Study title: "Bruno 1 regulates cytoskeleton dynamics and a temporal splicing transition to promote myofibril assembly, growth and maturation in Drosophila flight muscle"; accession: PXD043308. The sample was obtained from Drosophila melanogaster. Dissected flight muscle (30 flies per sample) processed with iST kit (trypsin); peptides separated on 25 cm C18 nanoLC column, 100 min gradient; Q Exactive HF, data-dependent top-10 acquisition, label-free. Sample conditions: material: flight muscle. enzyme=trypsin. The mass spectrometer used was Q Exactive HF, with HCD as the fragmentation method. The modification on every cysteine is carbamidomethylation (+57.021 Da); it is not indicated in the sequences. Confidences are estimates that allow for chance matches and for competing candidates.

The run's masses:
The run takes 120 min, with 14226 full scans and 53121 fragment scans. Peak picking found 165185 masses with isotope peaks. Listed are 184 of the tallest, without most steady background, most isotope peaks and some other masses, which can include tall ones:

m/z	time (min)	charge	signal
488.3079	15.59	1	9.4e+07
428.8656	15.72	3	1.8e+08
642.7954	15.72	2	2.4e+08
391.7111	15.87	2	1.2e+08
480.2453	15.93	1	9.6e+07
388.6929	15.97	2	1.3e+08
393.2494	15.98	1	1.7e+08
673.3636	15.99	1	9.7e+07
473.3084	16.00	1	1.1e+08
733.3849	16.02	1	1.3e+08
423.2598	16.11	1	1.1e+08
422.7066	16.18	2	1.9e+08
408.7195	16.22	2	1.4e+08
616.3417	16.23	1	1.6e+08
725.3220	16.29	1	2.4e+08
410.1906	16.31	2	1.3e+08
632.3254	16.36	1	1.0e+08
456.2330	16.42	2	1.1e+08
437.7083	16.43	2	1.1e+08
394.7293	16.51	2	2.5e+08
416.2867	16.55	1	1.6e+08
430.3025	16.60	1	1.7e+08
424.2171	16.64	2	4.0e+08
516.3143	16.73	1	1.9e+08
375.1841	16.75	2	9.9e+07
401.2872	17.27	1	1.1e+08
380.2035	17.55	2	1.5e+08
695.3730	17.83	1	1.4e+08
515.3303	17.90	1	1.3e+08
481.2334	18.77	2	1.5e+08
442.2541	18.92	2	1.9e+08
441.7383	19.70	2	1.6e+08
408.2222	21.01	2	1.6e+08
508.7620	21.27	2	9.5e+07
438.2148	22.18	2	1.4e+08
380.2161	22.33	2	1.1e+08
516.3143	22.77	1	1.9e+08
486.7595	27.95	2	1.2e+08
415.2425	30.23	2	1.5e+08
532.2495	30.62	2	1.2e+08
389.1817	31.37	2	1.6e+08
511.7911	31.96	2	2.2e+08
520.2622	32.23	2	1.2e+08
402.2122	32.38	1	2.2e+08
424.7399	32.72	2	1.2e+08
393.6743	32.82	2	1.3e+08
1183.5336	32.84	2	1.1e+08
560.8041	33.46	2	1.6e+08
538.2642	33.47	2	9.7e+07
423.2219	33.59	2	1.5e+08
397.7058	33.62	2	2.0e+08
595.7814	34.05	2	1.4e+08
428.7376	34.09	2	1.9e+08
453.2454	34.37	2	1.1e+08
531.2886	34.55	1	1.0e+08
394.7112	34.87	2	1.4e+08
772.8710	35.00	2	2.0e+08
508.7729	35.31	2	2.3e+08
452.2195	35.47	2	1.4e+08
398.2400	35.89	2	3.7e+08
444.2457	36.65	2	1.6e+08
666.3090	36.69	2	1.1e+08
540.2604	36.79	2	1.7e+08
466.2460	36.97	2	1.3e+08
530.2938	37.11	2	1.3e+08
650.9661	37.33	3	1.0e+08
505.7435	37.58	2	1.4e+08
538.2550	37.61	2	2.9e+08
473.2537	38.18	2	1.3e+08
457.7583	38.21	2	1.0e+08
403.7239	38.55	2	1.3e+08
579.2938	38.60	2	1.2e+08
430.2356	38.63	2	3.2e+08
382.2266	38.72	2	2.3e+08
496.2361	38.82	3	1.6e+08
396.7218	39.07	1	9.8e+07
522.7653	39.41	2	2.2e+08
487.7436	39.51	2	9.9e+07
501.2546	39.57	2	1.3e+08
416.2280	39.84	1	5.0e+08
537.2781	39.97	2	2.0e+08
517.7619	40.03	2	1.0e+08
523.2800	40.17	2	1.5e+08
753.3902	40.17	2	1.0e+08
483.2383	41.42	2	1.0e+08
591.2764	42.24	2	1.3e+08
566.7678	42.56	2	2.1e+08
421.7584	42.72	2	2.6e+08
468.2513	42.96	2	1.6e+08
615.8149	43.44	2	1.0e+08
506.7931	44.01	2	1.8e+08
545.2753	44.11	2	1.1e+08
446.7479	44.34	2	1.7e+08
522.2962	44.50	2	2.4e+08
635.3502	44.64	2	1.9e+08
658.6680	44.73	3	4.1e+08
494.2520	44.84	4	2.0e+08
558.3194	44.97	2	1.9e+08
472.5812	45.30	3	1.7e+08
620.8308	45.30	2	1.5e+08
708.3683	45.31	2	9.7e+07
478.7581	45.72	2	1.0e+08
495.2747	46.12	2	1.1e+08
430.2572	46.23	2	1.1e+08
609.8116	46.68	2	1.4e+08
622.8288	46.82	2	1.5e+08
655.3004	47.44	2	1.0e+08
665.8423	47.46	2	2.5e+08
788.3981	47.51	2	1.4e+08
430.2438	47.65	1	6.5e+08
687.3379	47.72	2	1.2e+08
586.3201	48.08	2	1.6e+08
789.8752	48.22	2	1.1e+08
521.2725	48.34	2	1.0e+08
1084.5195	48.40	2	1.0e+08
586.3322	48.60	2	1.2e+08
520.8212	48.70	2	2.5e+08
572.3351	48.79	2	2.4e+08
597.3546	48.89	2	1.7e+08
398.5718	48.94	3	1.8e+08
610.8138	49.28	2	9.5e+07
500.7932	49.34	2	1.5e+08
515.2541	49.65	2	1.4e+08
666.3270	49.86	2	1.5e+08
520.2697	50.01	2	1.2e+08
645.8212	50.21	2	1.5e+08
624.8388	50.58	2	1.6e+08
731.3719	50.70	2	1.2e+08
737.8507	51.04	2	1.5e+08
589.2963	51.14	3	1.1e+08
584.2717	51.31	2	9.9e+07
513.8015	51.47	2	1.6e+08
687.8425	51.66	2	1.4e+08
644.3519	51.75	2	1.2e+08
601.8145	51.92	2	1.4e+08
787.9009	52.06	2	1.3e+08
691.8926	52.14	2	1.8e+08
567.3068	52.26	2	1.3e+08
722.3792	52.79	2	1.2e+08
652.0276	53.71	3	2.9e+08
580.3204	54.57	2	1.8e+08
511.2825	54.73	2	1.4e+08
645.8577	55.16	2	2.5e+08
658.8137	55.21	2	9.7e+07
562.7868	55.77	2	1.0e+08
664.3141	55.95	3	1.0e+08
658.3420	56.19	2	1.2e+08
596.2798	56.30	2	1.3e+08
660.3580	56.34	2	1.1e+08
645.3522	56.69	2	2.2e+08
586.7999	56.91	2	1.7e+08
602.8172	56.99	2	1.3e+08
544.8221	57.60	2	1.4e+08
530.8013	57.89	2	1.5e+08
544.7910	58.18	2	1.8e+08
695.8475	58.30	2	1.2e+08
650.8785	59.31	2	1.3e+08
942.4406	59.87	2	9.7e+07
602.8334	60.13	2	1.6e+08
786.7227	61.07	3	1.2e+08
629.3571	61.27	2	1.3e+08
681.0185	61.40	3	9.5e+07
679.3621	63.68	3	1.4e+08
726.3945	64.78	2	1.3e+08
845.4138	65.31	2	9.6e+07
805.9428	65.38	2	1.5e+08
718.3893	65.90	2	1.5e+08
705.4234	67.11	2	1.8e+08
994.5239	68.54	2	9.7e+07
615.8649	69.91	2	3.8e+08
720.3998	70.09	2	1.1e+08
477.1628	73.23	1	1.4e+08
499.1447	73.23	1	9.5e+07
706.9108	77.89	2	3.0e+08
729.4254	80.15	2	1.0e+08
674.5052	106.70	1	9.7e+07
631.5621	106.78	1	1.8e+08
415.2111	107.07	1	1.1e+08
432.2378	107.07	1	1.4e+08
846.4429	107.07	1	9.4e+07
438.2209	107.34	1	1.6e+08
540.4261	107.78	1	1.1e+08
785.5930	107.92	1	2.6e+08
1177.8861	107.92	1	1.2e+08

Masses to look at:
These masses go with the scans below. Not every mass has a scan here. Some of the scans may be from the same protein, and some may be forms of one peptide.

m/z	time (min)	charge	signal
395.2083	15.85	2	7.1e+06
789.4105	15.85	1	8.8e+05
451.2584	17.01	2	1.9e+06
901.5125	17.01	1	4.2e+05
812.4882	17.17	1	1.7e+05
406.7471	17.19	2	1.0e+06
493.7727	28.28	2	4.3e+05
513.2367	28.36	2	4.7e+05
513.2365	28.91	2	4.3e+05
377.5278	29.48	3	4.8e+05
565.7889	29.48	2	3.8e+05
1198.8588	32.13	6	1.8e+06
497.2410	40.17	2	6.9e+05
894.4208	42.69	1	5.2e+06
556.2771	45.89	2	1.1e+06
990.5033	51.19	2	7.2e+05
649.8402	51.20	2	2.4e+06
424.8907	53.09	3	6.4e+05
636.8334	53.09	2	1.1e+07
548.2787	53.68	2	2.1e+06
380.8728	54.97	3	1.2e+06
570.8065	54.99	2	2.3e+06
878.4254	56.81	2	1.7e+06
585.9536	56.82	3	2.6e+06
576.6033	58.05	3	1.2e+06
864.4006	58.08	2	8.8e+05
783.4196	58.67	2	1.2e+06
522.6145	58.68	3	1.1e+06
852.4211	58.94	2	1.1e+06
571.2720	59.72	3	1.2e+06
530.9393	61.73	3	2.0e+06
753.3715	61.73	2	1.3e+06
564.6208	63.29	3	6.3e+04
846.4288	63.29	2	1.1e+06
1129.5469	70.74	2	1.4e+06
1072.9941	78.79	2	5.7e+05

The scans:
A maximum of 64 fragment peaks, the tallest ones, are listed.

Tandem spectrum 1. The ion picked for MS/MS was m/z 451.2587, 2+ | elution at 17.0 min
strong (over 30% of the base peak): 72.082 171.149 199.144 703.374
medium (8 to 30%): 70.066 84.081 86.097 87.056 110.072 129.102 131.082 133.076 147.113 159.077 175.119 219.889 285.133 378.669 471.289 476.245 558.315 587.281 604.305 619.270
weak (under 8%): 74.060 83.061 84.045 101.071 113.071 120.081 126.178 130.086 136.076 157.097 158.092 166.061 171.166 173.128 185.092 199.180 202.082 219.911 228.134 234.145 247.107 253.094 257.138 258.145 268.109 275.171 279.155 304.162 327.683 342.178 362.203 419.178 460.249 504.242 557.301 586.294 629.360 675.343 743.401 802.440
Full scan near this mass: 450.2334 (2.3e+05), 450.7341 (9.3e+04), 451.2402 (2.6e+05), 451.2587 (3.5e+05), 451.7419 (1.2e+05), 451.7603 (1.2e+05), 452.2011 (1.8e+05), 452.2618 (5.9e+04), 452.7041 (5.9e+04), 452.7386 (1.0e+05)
Peak identities:
imm(V): 72.082
imm(Q-NH3): 84.045
imm(K-NH3): 84.081
imm(N): 87.056
imm(Q): 101.071
y1-H2O: 129.102
y1-NH3: 130.086
y1: 147.113
a2: 171.149
b2: 199.144
int NS: 202.082
int VQ: 228.134
y2-NH3: 258.145
y2: 275.171
int VQN: 342.178
y3: 362.203
y4: 476.245
y5-H2O: 586.294
y5-NH3: 587.281
y5: 604.305
y6: 703.374
y7: 802.440
Peptide: VVVQNSQK
Assignment confidence: 99%
Alternatives: none found

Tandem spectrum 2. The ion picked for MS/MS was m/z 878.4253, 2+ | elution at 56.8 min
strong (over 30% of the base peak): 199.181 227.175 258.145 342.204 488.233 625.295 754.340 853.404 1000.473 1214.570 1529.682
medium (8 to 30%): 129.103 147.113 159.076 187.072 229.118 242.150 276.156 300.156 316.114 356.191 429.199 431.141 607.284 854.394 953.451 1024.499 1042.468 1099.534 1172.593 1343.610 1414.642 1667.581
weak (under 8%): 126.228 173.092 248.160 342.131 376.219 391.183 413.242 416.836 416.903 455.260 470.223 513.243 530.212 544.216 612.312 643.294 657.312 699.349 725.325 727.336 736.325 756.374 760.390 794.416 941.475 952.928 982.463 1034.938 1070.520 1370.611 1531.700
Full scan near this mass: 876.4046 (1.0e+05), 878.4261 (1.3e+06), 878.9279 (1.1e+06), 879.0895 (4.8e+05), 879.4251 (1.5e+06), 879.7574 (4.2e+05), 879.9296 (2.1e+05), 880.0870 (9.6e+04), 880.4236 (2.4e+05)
Peak identities:
y1-H2O: 129.103
y1: 147.113
int DA-CO: 159.076
int DA: 187.072
a2: 199.181
b2: 227.175
int LD: 229.118
y2-H2O: 258.145
y2: 276.156
int LDA: 300.156
int DAE: 316.114
int PDE: 342.131
b3: 342.204
y3: 391.183
b4: 413.242
int LDAE: 429.199
int DAED: 431.141
y4-H2O: 470.223
y4: 488.233
int FVEH: 513.243
y5-H2O: 607.284
y5: 625.295
b6: 657.312
y6-H2O: 736.325
y6: 754.340
b7: 756.374
y7: 853.404
y8-H2O: 982.463
y8: 1000.473
y9: 1099.534
y10: 1214.570
y11: 1343.610
y12: 1414.642
y13: 1529.682
Peptide: LLDAEDVFVEHPDEK
Assignment confidence: 99%
Alternatives: none found

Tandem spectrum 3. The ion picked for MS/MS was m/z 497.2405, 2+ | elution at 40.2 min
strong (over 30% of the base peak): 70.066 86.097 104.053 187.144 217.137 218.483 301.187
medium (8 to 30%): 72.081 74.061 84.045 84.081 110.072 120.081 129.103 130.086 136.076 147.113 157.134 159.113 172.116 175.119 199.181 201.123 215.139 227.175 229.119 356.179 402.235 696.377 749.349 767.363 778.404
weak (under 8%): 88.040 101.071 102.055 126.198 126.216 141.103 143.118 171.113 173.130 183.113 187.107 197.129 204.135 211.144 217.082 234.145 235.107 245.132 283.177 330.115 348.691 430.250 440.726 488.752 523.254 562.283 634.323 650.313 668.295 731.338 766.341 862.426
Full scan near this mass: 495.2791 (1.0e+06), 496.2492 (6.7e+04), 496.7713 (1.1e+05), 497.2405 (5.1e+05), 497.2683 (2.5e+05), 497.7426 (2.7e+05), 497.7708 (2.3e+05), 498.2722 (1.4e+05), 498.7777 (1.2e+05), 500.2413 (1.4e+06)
Peak identities:
imm(P): 70.066
imm(T): 74.061
imm(K-NH3): 84.081
imm(L/I): 86.097
imm(D): 88.040
imm(M): 104.053
y1-H2O: 129.103
y1-NH3: 130.086
y1: 147.113
y2-NH3: 187.107
int LD-CO: 201.123
y2: 204.135
int DT: 217.082
a2: 217.137
int LD: 229.119
b2: 245.132
y3-H2O: 283.177
y3: 301.187
y4: 402.235
y6: 634.323
y7-H2O: 731.338
y7: 749.349
y8: 862.426
Peptide: MLDTMTPGK
Assignment confidence: 99%
Alternatives: none found

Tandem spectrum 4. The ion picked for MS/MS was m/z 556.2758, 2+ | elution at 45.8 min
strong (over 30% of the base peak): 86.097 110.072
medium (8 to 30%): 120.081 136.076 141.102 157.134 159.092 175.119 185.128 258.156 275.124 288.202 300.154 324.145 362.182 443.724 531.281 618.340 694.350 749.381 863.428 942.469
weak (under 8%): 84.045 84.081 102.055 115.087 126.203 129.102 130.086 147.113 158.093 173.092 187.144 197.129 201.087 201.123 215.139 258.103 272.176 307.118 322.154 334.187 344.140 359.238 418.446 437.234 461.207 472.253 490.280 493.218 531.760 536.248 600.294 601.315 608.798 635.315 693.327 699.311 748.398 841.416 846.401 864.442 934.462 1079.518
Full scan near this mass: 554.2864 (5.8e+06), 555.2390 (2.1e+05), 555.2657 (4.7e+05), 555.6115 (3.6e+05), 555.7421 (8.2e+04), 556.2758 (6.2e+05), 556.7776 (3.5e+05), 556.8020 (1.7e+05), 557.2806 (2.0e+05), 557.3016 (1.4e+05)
Peak identities:
imm(L/I): 86.097
imm(Y): 136.076
a2: 157.134
y1-NH3: 158.093
y1: 175.119
b2: 185.128
y2-CH4SO: 258.156
b3: 300.154
y2: 322.154
y4-CH4SO: 472.253
y4: 536.248
y5-CH4SO: 635.315
y5: 699.311
y6-CH4SO: 748.398
y7-CH4SO: 863.428
y8-CH4SO: 934.462
Peptide: IADLYVDM[+15.9949]R
Assignment confidence: 99%
Alternatives: none found

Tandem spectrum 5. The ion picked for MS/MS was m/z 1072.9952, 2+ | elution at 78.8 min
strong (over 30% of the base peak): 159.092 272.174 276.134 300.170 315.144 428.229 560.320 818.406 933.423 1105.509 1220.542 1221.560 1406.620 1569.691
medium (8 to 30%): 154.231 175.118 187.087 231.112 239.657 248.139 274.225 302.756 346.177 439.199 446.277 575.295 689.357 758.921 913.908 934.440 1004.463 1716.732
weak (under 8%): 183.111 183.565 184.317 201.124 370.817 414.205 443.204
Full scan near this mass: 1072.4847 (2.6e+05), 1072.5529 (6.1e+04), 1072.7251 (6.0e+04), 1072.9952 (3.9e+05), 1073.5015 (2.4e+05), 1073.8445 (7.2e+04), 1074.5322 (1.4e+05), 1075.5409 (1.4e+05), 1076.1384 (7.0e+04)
Peak identities:
imm(W): 159.092
int QF-CO: 248.139
a2: 272.174
int QF: 276.134
b2: 300.170
int WQ: 315.144
b3: 428.229
int QFY: 439.199
y3: 446.277
y4: 560.320
b4: 575.295
y5: 689.357
y6: 818.406
y14-H2O++: 913.908
y7: 933.423
y8: 1004.463
y9: 1105.509
y10: 1220.542
y11: 1406.620
y12: 1569.691
y13: 1716.732
Peptide: LWQFYWDTADEENWIK via the M+1 peak
Assignment confidence: 99%
Alternatives: none found

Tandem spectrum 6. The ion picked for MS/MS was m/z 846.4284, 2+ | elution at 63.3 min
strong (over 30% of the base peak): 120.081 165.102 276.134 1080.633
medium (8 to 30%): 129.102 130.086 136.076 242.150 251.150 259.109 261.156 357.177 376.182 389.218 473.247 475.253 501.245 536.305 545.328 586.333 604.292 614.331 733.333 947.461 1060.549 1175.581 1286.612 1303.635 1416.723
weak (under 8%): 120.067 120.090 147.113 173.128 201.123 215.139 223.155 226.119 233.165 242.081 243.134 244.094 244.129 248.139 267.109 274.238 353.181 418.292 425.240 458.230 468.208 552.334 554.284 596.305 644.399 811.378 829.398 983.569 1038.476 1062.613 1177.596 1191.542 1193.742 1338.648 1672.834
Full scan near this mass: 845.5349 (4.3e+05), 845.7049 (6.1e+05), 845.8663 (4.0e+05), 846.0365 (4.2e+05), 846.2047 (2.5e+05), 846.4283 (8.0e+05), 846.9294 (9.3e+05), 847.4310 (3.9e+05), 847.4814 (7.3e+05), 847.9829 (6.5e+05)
Peak identities:
imm(F): 120.081
y1-H2O: 129.102
y1-NH3: 130.086
y1: 147.113
int IT: 215.139
int QI: 242.150
int IE: 243.134
int QD: 244.094
y2-NH3: 244.129
a2: 248.139
b2-NH3: 259.109
y2: 261.156
b2: 276.134
int IQD: 357.177
y3: 376.182
b3: 389.218
y4-NH3: 458.230
y4: 475.253
y5: 604.292
y6: 733.333
b7-NH3: 829.398
y8: 947.461
y9: 1060.549
y10: 1175.581
y11-NH3: 1286.612
y11: 1303.635
y12: 1416.723
Peptide: FQIQDITIEEVDNK
Assignment confidence: 99%
Alternatives: none found

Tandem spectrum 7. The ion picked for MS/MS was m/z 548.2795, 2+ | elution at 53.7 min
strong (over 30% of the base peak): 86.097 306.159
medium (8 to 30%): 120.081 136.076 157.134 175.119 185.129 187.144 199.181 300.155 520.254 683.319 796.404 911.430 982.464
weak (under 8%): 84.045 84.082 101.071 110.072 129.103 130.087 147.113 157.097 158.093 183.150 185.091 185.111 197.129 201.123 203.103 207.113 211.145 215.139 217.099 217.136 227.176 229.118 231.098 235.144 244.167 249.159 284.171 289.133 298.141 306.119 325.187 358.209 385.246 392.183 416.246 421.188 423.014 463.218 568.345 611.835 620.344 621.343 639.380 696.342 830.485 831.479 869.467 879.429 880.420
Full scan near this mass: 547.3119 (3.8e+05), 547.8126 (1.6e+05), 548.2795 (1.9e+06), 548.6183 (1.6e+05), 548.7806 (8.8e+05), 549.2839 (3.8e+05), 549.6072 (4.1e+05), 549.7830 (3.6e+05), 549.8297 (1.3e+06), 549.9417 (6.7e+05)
Compared with scan 4, this peptide measures about 15.99 Da lighter. Recurring here: that scan's b2, b3 and y1. Moved by the same mass: scan 4's y2 to 306.159, y4 to 520.254, y5 to 683.319.
Peak identities:
imm(L/I): 86.097
imm(Y): 136.076
a2: 157.134
y1-NH3: 158.093
y1: 175.119
b2: 185.129
int DL-CO: 201.123
int DL: 229.118
y2-NH3: 289.133
b3: 300.155
y2: 306.159
int DLY: 392.183
y3: 421.188
int ADLY: 463.218
y4: 520.254
y5: 683.319
y6: 796.404
y7: 911.430
y8: 982.464
Peptide: IADLYVDMR
Assignment confidence: 99%
Alternatives: none found

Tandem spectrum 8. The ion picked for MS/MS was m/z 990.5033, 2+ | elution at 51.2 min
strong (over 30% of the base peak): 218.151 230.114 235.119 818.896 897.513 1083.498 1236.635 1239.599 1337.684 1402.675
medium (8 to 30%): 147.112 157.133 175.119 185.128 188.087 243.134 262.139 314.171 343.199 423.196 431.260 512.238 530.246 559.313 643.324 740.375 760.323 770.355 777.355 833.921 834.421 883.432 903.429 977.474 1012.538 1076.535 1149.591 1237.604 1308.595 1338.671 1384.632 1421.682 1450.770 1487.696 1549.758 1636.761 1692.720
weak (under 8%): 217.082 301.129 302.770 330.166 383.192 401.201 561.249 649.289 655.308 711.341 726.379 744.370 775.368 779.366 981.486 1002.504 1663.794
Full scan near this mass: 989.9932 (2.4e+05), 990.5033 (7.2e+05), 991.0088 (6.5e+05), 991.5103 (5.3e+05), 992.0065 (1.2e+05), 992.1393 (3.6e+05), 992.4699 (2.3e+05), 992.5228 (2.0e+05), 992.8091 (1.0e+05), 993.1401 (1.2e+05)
Peak identities:
y1: 147.112
a2: 157.133
b2: 185.128
int ES: 217.082
y2: 218.151
int LE: 243.134
b3: 314.171
int LES: 330.166
b4-H2O: 383.192
b4: 401.201
y4: 431.260
b5-H2O: 512.238
b5: 530.246
y5: 559.313
b6: 643.324
b13++: 711.341
b7-H2O: 726.379
b7: 744.370
b14++: 775.368
y15++: 833.921
y15++ isotope: 834.421
y8: 897.513
prec-H2O++: 981.486
y9: 1012.538
b10: 1083.498
y10: 1149.591
y11: 1236.635
b12: 1308.595
y12: 1337.684
b13: 1421.682
y13: 1450.770
b14: 1549.758
b15: 1663.794
Peptide: ALESEITSHDPQLQNVAK
Assignment confidence: 99%
Alternatives: none found
Another precursor seems to contribute: TQLPHYYVTVQCQVDK [z=2] - b2 230.114, y2 262.139, b3 343.199, b6 740.375, y6 777.355, b7 903.429, y8 977.474, b8 1002.504, y9 1076.535, y10 1239.599

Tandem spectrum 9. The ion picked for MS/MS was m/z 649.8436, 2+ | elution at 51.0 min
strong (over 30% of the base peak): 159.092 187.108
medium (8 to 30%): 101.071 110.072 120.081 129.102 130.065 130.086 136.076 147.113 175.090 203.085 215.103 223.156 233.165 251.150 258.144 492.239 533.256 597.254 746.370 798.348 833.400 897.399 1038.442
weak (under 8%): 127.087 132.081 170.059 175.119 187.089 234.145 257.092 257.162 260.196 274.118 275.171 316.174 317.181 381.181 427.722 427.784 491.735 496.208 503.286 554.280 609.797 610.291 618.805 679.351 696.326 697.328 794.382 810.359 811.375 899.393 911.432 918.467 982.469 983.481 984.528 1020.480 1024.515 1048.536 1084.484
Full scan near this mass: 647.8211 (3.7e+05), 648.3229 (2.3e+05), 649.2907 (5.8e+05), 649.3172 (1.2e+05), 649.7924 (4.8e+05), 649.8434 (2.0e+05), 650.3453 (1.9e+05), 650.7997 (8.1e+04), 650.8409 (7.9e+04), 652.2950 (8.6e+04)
Peak identities:
imm(Q): 101.071
imm(H): 110.072
y1-H2O: 129.102
y1-NH3: 130.086
y1: 147.113
a2: 223.156
b2: 251.150
y2-H2O: 257.162
y2-NH3: 258.144
y2: 275.171
b5: 554.280
b7: 798.348
b8: 911.432
b9: 1024.515
y9: 1048.536
Peptide: HLM[+15.9949]GVEDLLQK
Assignment confidence: 99%
Alternatives: none found
Another precursor seems to contribute: DVWSNVTDM[+15.9949]SK [z=2] - b2 215.103, y2 234.145, y3 381.181, y4 496.208, y5 597.254, y6 696.326, y8 897.399

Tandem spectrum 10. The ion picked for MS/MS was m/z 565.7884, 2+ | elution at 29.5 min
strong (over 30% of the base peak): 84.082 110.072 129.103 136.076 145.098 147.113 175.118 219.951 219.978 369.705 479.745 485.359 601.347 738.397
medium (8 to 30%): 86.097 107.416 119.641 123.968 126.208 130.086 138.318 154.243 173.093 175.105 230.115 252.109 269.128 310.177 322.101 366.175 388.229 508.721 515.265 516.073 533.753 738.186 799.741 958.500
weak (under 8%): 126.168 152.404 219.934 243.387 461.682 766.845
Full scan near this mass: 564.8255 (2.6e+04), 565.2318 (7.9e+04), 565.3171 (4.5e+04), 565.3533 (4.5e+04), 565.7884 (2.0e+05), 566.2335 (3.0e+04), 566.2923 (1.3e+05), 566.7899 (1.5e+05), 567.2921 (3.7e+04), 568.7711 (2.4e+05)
Peak identities:
imm(H): 110.072
imm(Y): 136.076
a2: 145.098
b2: 173.093
y1: 175.118
b3: 230.115
int HN: 252.109
y6++: 369.705
y3: 388.229
y8++: 479.745
y9++: 515.265
y5: 601.347
y6: 738.397
y8: 958.500
Peptide: TAGYHNVNVR
Assignment confidence: 99%
Alternatives: none found

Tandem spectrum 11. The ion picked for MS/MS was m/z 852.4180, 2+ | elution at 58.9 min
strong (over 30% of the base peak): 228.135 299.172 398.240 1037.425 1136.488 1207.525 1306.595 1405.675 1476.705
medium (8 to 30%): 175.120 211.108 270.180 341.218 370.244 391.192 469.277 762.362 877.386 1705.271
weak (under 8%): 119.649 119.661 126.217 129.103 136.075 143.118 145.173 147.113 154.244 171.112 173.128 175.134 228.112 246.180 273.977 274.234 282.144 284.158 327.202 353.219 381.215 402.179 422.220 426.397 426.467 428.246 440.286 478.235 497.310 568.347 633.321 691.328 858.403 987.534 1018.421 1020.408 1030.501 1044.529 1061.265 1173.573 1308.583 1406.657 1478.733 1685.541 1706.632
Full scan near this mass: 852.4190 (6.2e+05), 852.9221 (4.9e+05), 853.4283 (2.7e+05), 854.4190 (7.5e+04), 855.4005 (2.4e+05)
Peak identities:
int AV-CO: 143.118
int AV: 171.112
y1: 175.120
b2-NH3: 211.108
b2: 228.135
int AVV: 270.180
b3-NH3: 282.144
b3: 299.172
int AVVA: 341.218
a4: 370.244
b4-NH3: 381.215
y3: 391.192
b4: 398.240
b5: 497.310
b6: 568.347
y5: 633.321
y6: 762.362
y7: 877.386
y8-NH3: 1020.408
y8: 1037.425
y9: 1136.488
y10: 1207.525
y11: 1306.595
y12: 1405.675
y13: 1476.705
Peptide: VQAVVAVCDELESER
Assignment confidence: 99%
Alternatives: none found

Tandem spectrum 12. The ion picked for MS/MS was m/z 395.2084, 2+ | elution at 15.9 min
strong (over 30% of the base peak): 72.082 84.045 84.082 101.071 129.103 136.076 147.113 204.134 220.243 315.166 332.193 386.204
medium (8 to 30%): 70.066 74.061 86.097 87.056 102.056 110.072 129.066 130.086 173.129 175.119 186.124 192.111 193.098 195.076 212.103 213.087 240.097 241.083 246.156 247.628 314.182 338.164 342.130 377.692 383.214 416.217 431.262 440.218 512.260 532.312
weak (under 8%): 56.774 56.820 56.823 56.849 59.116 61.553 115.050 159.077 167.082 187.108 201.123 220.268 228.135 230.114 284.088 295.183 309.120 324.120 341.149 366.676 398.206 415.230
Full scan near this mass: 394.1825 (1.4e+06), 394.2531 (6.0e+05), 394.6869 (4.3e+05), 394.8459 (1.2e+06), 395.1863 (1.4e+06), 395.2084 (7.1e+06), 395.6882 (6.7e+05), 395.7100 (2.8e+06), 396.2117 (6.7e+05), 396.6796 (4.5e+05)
Peak identities:
imm(V): 72.082
imm(T): 74.061
imm(E-H2O): 84.045
imm(K-NH3): 84.082
a1: 101.071
imm(E): 102.056
y1-H2O: 129.103
y1-NH3: 130.086
y1: 147.113
int TV-CO: 173.129
y2-H2O: 186.124
y2-NH3: 187.108
int TV: 201.123
y2: 204.134
int VQ: 228.135
a2: 230.114
b2-H2O: 240.097
b2-NH3: 241.083
y3-H2O: 314.182
y3-NH3: 315.166
y3: 332.193
b3-H2O: 341.149
b3-NH3: 342.130
prec-H2O++: 386.204
y4: 431.262
b4-H2O: 440.218
y5: 532.312
Peptide: QETVQGK
Assignment confidence: 99%
Alternatives: none found

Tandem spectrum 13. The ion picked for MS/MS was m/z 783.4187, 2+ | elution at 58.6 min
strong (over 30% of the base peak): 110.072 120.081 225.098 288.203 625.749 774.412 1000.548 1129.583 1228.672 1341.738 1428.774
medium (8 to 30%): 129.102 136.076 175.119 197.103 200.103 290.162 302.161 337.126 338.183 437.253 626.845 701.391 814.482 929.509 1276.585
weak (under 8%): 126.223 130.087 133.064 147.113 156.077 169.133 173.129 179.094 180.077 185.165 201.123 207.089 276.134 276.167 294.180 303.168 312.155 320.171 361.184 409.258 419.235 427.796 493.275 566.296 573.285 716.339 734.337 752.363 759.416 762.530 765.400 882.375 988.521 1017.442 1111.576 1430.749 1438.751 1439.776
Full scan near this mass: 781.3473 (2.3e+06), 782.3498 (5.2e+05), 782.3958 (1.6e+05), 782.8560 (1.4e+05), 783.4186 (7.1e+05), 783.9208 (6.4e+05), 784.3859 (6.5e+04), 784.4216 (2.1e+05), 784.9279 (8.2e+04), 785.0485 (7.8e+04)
Peak identities:
imm(H): 110.072
int SL-CO: 173.129
y1: 175.119
a2: 197.103
int SL: 201.123
b2-H2O: 207.089
b2: 225.098
b3-H2O: 320.171
b3: 338.183
y3: 361.184
a4: 409.258
b4: 437.253
b5: 566.296
y6: 701.391
b7: 752.363
prec-H2O++: 774.412
y7: 814.482
y8: 929.509
y9: 1000.548
y10-H2O: 1111.576
y10: 1129.583
y11: 1228.672
y12: 1341.738
y13: 1428.774
Peptide: HSLVEADINILGER
Assignment confidence: 99%
Alternatives: none found

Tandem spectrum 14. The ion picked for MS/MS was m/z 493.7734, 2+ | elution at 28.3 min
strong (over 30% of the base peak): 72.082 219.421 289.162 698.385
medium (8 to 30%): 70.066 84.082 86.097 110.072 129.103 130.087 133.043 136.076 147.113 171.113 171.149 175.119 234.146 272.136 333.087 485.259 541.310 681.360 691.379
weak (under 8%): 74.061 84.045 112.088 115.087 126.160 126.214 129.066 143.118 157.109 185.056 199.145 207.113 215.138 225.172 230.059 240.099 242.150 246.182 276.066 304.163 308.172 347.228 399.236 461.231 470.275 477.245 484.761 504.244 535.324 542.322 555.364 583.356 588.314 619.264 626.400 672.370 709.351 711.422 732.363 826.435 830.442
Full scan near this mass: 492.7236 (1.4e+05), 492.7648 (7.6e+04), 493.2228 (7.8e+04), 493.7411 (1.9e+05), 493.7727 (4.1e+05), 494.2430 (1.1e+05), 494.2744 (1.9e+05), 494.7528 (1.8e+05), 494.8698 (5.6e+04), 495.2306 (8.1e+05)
Peak identities:
imm(E-H2O): 84.045
imm(L/I): 86.097
imm(R-NH3): 112.088
y1-H2O: 157.109
y1: 175.119
y2-NH3: 272.136
y2: 289.162
b3: 399.236
b4: 470.275
prec-H2O++: 484.761
prec-NH3++: 485.259
a5: 555.364
b5: 583.356
y5: 588.314
b6-NH3: 681.360
b6: 698.385
y7: 830.442
Peptide: RLEAIDNR
Assignment confidence: 99%
Alternatives: none found

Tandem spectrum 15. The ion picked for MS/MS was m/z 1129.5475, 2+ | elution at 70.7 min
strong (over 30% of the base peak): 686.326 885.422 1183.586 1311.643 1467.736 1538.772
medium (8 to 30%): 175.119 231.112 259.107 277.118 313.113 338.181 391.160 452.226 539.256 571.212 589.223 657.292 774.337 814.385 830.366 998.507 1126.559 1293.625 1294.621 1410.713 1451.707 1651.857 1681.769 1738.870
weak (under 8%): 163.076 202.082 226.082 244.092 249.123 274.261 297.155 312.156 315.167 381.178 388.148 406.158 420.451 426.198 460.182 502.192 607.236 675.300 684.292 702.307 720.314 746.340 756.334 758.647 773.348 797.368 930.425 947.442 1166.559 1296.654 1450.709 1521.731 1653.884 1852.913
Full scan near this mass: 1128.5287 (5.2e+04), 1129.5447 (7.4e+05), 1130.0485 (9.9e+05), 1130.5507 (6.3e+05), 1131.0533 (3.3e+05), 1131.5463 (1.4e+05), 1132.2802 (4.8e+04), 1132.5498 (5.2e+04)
Peak identities:
y1: 175.119
int NS: 202.082
int EN-H2O: 226.082
int EN: 244.092
a2: 249.123
b2-H2O: 259.107
b2: 277.118
int NSL-H2O: 297.155
int NSL: 315.167
y2: 338.181
b3-H2O: 388.148
int FEN: 391.160
b3: 406.158
y3: 452.226
b4-H2O: 502.192
y4: 539.256
b5-H2O: 589.223
b5: 607.236
y5: 686.326
b6-H2O: 702.307
b6: 720.314
b7-H2O: 773.348
b7-NH3: 774.337
y6: 814.385
b8-H2O: 830.366
y7: 885.422
b9-NH3: 930.425
b9: 947.442
y8: 998.507
y9: 1126.559
y10-NH3: 1166.559
y10: 1183.586
y11-H2O: 1293.625
y11-NH3: 1294.621
y11: 1311.643
y12: 1410.713
y13-NH3: 1450.709
y13-NH3 isotope: 1451.707
y13: 1467.736
y14-NH3: 1521.731
y14: 1538.772
y15: 1651.857
y16: 1738.870
y17: 1852.913
Peptide: EFENSLAGVQGQLAQFSNYR
Assignment confidence: 99%
Alternatives: none found

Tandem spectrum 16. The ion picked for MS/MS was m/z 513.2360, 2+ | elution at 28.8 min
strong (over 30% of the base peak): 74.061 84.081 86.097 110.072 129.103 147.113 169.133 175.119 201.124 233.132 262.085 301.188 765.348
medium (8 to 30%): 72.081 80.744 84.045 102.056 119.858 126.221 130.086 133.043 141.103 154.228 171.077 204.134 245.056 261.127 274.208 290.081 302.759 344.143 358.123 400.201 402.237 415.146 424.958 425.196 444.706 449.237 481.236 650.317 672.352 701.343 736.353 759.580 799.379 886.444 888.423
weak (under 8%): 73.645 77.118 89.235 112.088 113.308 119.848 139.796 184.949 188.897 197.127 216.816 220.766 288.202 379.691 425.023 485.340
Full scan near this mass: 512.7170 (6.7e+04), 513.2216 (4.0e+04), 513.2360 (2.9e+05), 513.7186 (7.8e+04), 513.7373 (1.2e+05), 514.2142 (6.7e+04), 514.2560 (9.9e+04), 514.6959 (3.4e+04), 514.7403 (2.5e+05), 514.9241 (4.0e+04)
Against scan 3, the neutral mass is about 31.99 Da heavier. The peaks in common include scan 3's y1, y2, y3 and y4.
Peak identities:
imm(T): 74.061
imm(K-NH3): 84.081
imm(L/I): 86.097
y1-H2O: 129.103
y1-NH3: 130.086
y1: 147.113
b2-CH4SO: 197.127
y2: 204.134
a2: 233.132
b2: 261.127
y3: 301.188
y4: 402.237
prec-CH4SO++: 481.236
y6: 650.317
y7-CH4SO: 701.343
y7: 765.348
Peptide: M[+15.9949]LDTM[+15.9949]TPGK
Assignment confidence: 99%
Alternatives: none found

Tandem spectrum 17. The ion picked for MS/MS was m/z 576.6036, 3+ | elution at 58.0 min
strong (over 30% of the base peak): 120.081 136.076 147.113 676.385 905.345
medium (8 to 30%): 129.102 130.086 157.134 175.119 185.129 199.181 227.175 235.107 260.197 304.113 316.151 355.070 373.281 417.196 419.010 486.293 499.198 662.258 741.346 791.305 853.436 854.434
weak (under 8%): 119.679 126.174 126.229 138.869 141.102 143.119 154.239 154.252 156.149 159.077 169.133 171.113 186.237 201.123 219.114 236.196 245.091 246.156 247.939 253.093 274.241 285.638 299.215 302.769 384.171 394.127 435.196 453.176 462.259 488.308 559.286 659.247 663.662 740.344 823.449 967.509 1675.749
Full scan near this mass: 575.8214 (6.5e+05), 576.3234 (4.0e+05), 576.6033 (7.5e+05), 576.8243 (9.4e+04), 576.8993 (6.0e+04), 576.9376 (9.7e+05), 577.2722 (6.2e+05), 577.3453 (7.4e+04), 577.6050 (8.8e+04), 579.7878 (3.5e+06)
Peak identities:
imm(F): 120.081
y1-H2O: 129.102
y1-NH3: 130.086
imm(Y): 136.076
y1: 147.113
int LL-CO: 199.181
a2: 219.114
int LL: 227.175
int HD: 253.093
y2: 260.197
int TSD: 304.113
int SDL: 316.151
y3: 373.281
b3: 384.171
int TSDL: 417.196
b4-CH4SO: 435.196
b7++: 453.176
y4: 488.308
b4: 499.198
b5: 662.258
y6: 676.385
y12++: 741.346
b6: 791.305
y7: 823.449
b7: 905.345
Peptide: M[+15.9949]VHDYENFTSDLLK
Assignment confidence: 99%
Alternatives: none found

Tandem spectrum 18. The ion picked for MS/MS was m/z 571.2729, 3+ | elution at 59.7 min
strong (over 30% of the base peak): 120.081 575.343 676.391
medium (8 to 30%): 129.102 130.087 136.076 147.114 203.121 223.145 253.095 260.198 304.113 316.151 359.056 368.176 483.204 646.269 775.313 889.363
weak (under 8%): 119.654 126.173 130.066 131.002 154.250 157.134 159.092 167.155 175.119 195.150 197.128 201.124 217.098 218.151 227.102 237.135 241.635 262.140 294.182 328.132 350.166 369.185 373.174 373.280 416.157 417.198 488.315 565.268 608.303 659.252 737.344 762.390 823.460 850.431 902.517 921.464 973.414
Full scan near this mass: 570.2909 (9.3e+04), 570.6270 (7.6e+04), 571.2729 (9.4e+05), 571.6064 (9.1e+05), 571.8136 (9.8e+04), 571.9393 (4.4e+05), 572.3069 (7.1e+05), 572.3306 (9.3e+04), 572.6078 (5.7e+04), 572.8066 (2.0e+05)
Against scan 17, the neutral mass is about 15.99 Da lighter. The peaks in common include scan 17's y1, y2, y3, y4, y6 and y7. Shifted by that mass: scan 17's b3 to 368.176, b4 to 483.204, b5 to 646.269, b6 to 775.313, b7 to 889.363.
Peak identities:
imm(F): 120.081
y1-H2O: 129.102
y1-NH3: 130.087
imm(Y): 136.076
y1: 147.114
a2: 203.121
int VH: 237.135
int HD: 253.095
y2: 260.198
int TSD: 304.113
int SDL: 316.151
b3-H2O: 350.166
b3: 368.176
y3: 373.280
int HDY: 416.157
int TSDL: 417.198
b4: 483.204
y4: 488.315
prec-H2O+++: 565.268
y5: 575.343
b5: 646.269
y6: 676.391
b6: 775.313
y7: 823.460
b7: 889.363
Peptide: MVHDYENFTSDLLK
Assignment confidence: 99%
Alternatives: none found

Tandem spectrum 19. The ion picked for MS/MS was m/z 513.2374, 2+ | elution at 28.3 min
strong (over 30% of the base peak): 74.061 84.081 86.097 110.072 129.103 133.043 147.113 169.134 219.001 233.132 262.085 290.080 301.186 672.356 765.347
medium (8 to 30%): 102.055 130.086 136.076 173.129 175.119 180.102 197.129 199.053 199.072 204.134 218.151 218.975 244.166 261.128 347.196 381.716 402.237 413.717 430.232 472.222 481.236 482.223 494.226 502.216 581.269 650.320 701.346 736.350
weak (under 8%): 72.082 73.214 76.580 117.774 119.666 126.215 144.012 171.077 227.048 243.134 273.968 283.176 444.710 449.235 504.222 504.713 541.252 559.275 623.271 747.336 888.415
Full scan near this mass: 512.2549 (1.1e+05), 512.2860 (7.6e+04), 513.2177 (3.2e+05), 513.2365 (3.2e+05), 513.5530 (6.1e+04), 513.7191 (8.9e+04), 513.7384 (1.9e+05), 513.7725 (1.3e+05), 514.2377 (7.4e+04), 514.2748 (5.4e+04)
The same precursor as scan 16. The peaks in common include scan 16's b2, y1, y2, y3, y4, y6 and y7.
Peak identities:
imm(T): 74.061
imm(K-NH3): 84.081
imm(L/I): 86.097
y1-H2O: 129.103
y1-NH3: 130.086
y1: 147.113
b2-CH4SO: 197.129
y2: 204.134
a2: 233.132
b2: 261.128
y3-H2O: 283.176
y3: 301.186
y4: 402.237
prec-CH4SO++: 481.236
y6: 650.320
y7-CH4SO: 701.346
y7-H2O: 747.336
y7: 765.347
Peptide: M[+15.9949]LDTM[+15.9949]TPGK
Assignment confidence: 99%
Alternatives: none found

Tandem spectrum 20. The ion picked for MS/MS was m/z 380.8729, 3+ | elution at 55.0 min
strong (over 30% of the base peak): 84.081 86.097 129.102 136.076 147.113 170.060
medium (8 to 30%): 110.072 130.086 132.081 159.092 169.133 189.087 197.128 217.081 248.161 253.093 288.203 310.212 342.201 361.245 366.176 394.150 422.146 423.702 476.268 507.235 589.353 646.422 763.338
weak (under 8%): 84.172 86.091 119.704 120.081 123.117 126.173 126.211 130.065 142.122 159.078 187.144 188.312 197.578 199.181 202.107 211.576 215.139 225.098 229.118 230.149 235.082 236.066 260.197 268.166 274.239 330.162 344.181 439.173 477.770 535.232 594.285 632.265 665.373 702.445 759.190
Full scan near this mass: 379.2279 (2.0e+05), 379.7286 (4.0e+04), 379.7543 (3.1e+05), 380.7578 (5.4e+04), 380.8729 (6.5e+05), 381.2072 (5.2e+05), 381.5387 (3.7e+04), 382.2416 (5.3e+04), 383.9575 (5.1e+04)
Peak identities:
imm(K-NH3): 84.081
imm(L/I): 86.097
imm(H): 110.072
y1-H2O: 129.102
y1-NH3: 130.086
y1: 147.113
imm(W): 159.092
y2-H2O: 230.149
y2: 248.161
int LLD: 342.201
y3: 361.245
int DHL: 366.176
b3: 439.173
y4: 476.268
y8++: 477.770
y5: 589.353
y6: 702.445
Peptide: WDHLLDLTK
Assignment confidence: 99%
Alternatives: none found

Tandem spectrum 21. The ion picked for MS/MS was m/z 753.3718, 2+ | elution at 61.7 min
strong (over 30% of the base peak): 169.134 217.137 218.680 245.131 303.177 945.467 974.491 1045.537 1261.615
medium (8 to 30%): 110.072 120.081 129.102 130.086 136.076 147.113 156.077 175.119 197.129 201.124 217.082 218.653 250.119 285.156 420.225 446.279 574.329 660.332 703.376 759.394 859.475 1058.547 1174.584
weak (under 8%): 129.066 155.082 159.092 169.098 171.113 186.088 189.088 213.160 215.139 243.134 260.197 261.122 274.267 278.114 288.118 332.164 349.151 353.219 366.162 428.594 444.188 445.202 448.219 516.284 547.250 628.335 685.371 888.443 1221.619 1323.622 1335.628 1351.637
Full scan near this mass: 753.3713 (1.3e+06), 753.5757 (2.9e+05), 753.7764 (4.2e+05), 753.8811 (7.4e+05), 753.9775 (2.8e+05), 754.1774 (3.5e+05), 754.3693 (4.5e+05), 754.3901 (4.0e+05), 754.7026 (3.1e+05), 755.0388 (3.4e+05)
Peak identities:
y1-H2O: 129.102
y1-NH3: 130.086
y1: 147.113
imm(W): 159.092
a2: 217.137
b2: 245.131
y2: 260.197
int SEA: 288.118
b3: 332.164
int EQW: 444.188
y3: 446.279
y4: 574.329
y5-H2O: 685.371
y5: 703.376
y7: 859.475
y8: 974.491
y9: 1045.537
y10: 1174.584
y11: 1261.615
Peptide: LMSEADGVEQWIK
Assignment confidence: 99%
Alternatives: none found
Another precursor seems to contribute: VANYLGEVLEDQR [z=2] - b2 171.113, y1 175.119, b3 285.156, y2 303.177, b4 448.219, y4 547.250, y5 660.332, y7 888.443, y8 945.467, y9 1058.547, y10 1221.619

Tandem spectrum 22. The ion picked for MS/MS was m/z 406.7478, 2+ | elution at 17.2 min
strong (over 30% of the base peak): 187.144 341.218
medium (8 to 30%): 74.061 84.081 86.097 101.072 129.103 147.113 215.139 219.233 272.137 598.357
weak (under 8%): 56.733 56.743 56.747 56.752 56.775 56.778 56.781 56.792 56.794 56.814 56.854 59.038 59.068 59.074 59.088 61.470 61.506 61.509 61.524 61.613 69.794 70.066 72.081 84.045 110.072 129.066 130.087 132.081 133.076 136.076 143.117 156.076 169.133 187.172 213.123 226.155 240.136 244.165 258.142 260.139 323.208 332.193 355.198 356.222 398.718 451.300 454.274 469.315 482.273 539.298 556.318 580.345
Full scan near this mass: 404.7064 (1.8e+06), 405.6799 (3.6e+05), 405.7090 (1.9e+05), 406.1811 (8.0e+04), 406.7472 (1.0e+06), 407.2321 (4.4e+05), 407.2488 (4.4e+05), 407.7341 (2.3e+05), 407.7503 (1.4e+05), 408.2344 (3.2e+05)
Peak identities:
imm(P): 70.066
a1: 74.061
imm(E-H2O): 84.045
imm(K-NH3): 84.081
imm(L/I): 86.097
y1-H2O: 129.103
y1-NH3: 130.087
y1: 147.113
a2: 187.144
b2: 215.139
y2-H2O: 226.155
int EK-H2O: 240.136
y2: 244.165
int EK: 258.142
y3-H2O: 323.208
y3: 341.218
int EKP: 355.198
y6++: 356.222
y4-H2O: 451.300
y4: 469.315
y5-H2O: 580.345
y5: 598.357
Peptide: TIEKPPK
Assignment confidence: 99%
Alternatives: none found

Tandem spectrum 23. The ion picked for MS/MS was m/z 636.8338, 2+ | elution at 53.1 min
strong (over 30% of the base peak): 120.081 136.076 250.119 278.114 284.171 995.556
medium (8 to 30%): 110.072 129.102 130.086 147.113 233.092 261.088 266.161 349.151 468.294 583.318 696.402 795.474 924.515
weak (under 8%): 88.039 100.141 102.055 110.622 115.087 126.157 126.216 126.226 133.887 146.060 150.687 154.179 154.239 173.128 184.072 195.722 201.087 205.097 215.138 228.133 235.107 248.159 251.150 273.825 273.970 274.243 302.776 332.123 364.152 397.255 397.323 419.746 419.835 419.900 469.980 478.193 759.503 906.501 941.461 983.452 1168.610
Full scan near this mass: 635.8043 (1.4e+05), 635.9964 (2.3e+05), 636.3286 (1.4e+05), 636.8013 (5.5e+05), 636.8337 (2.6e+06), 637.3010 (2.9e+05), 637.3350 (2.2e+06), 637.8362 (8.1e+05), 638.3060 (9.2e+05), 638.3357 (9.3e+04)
Peak identities:
imm(D): 88.039
imm(E): 102.055
imm(H): 110.072
y1-H2O: 129.102
y1-NH3: 130.086
imm(Y): 136.076
y1: 147.113
int AE: 201.087
int YA: 235.107
a2: 250.119
int LH: 251.150
b2-NH3: 261.088
y2-H2O: 266.161
b2: 278.114
y2: 284.171
b3-NH3: 332.123
b3: 349.151
int YAE: 364.152
y3: 397.255
y4: 468.294
b4: 478.193
y5: 583.318
y6: 696.402
y7: 795.474
y8-H2O: 906.501
y8: 924.515
y9: 995.556
Peptide: NYAEVIDALHK
Assignment confidence: 99%
Alternatives: none found

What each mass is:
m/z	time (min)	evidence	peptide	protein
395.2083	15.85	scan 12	QETVQGK	beta-Spec
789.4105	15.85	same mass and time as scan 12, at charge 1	QETVQGK	beta-Spec
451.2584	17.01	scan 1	VVVQNSQK	beta-Spec
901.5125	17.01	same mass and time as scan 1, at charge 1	VVVQNSQK	beta-Spec
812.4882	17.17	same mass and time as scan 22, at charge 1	TIEKPPK	beta-Spec
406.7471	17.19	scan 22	TIEKPPK	beta-Spec
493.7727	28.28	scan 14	RLEAIDNR	beta-Spec
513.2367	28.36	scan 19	M[+15.9949]LDTM[+15.9949]TPGK	beta-Spec
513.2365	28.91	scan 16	M[+15.9949]LDTM[+15.9949]TPGK	beta-Spec
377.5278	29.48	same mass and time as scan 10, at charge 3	TAGYHNVNVR	beta-Spec
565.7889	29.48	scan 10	TAGYHNVNVR	beta-Spec
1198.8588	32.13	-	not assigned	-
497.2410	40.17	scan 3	MLDTMTPGK	beta-Spec
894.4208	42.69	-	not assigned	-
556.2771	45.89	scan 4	IADLYVDM[+15.9949]R	beta-Spec
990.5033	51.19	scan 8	ALESEITSHDPQLQNVAK	beta-Spec
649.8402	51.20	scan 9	HLM[+15.9949]GVEDLLQK	beta-Spec
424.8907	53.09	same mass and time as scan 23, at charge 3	NYAEVIDALHK	beta-Spec
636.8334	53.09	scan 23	NYAEVIDALHK	beta-Spec
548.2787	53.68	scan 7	IADLYVDMR	beta-Spec
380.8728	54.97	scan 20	WDHLLDLTK	beta-Spec
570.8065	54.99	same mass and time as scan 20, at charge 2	WDHLLDLTK	beta-Spec
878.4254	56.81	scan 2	LLDAEDVFVEHPDEK	beta-Spec
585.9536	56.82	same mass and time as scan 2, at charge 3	LLDAEDVFVEHPDEK	beta-Spec
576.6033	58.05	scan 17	M[+15.9949]VHDYENFTSDLLK	beta-Spec
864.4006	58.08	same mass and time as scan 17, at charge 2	M[+15.9949]VHDYENFTSDLLK	beta-Spec
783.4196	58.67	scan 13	HSLVEADINILGER	beta-Spec
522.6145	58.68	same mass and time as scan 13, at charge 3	HSLVEADINILGER	beta-Spec
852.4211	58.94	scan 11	VQAVVAVCDELESER	beta-Spec
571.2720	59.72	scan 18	MVHDYENFTSDLLK	beta-Spec
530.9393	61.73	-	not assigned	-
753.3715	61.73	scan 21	LMSEADGVEQWIK	beta-Spec
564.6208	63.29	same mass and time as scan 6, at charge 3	FQIQDITIEEVDNK	beta-Spec
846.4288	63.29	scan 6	FQIQDITIEEVDNK	beta-Spec
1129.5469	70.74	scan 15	EFENSLAGVQGQLAQFSNYR	beta-Spec
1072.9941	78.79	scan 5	LWQFYWDTADEENWIK via the M+1 peak	beta-Spec

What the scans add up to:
- Scans 1, 2, 3, 4, 5, 6, 7, 8, 9, 10, 11, 12, 13, 14, 15, 16, 17, 18, 19, 20, 21, 22 and 23: 19 peptides of Spectrin beta chain (beta-Spec, Q00963). These scans cover residues 71-79, 153-166, 183-192, 246-260, 278-284, 299-312, 325-351, 474-488, 555-579, 582-589, 637-652, 679-696, 723-731, 792-802, 820-827, 851-863 and 868-876 of its 2291 residues.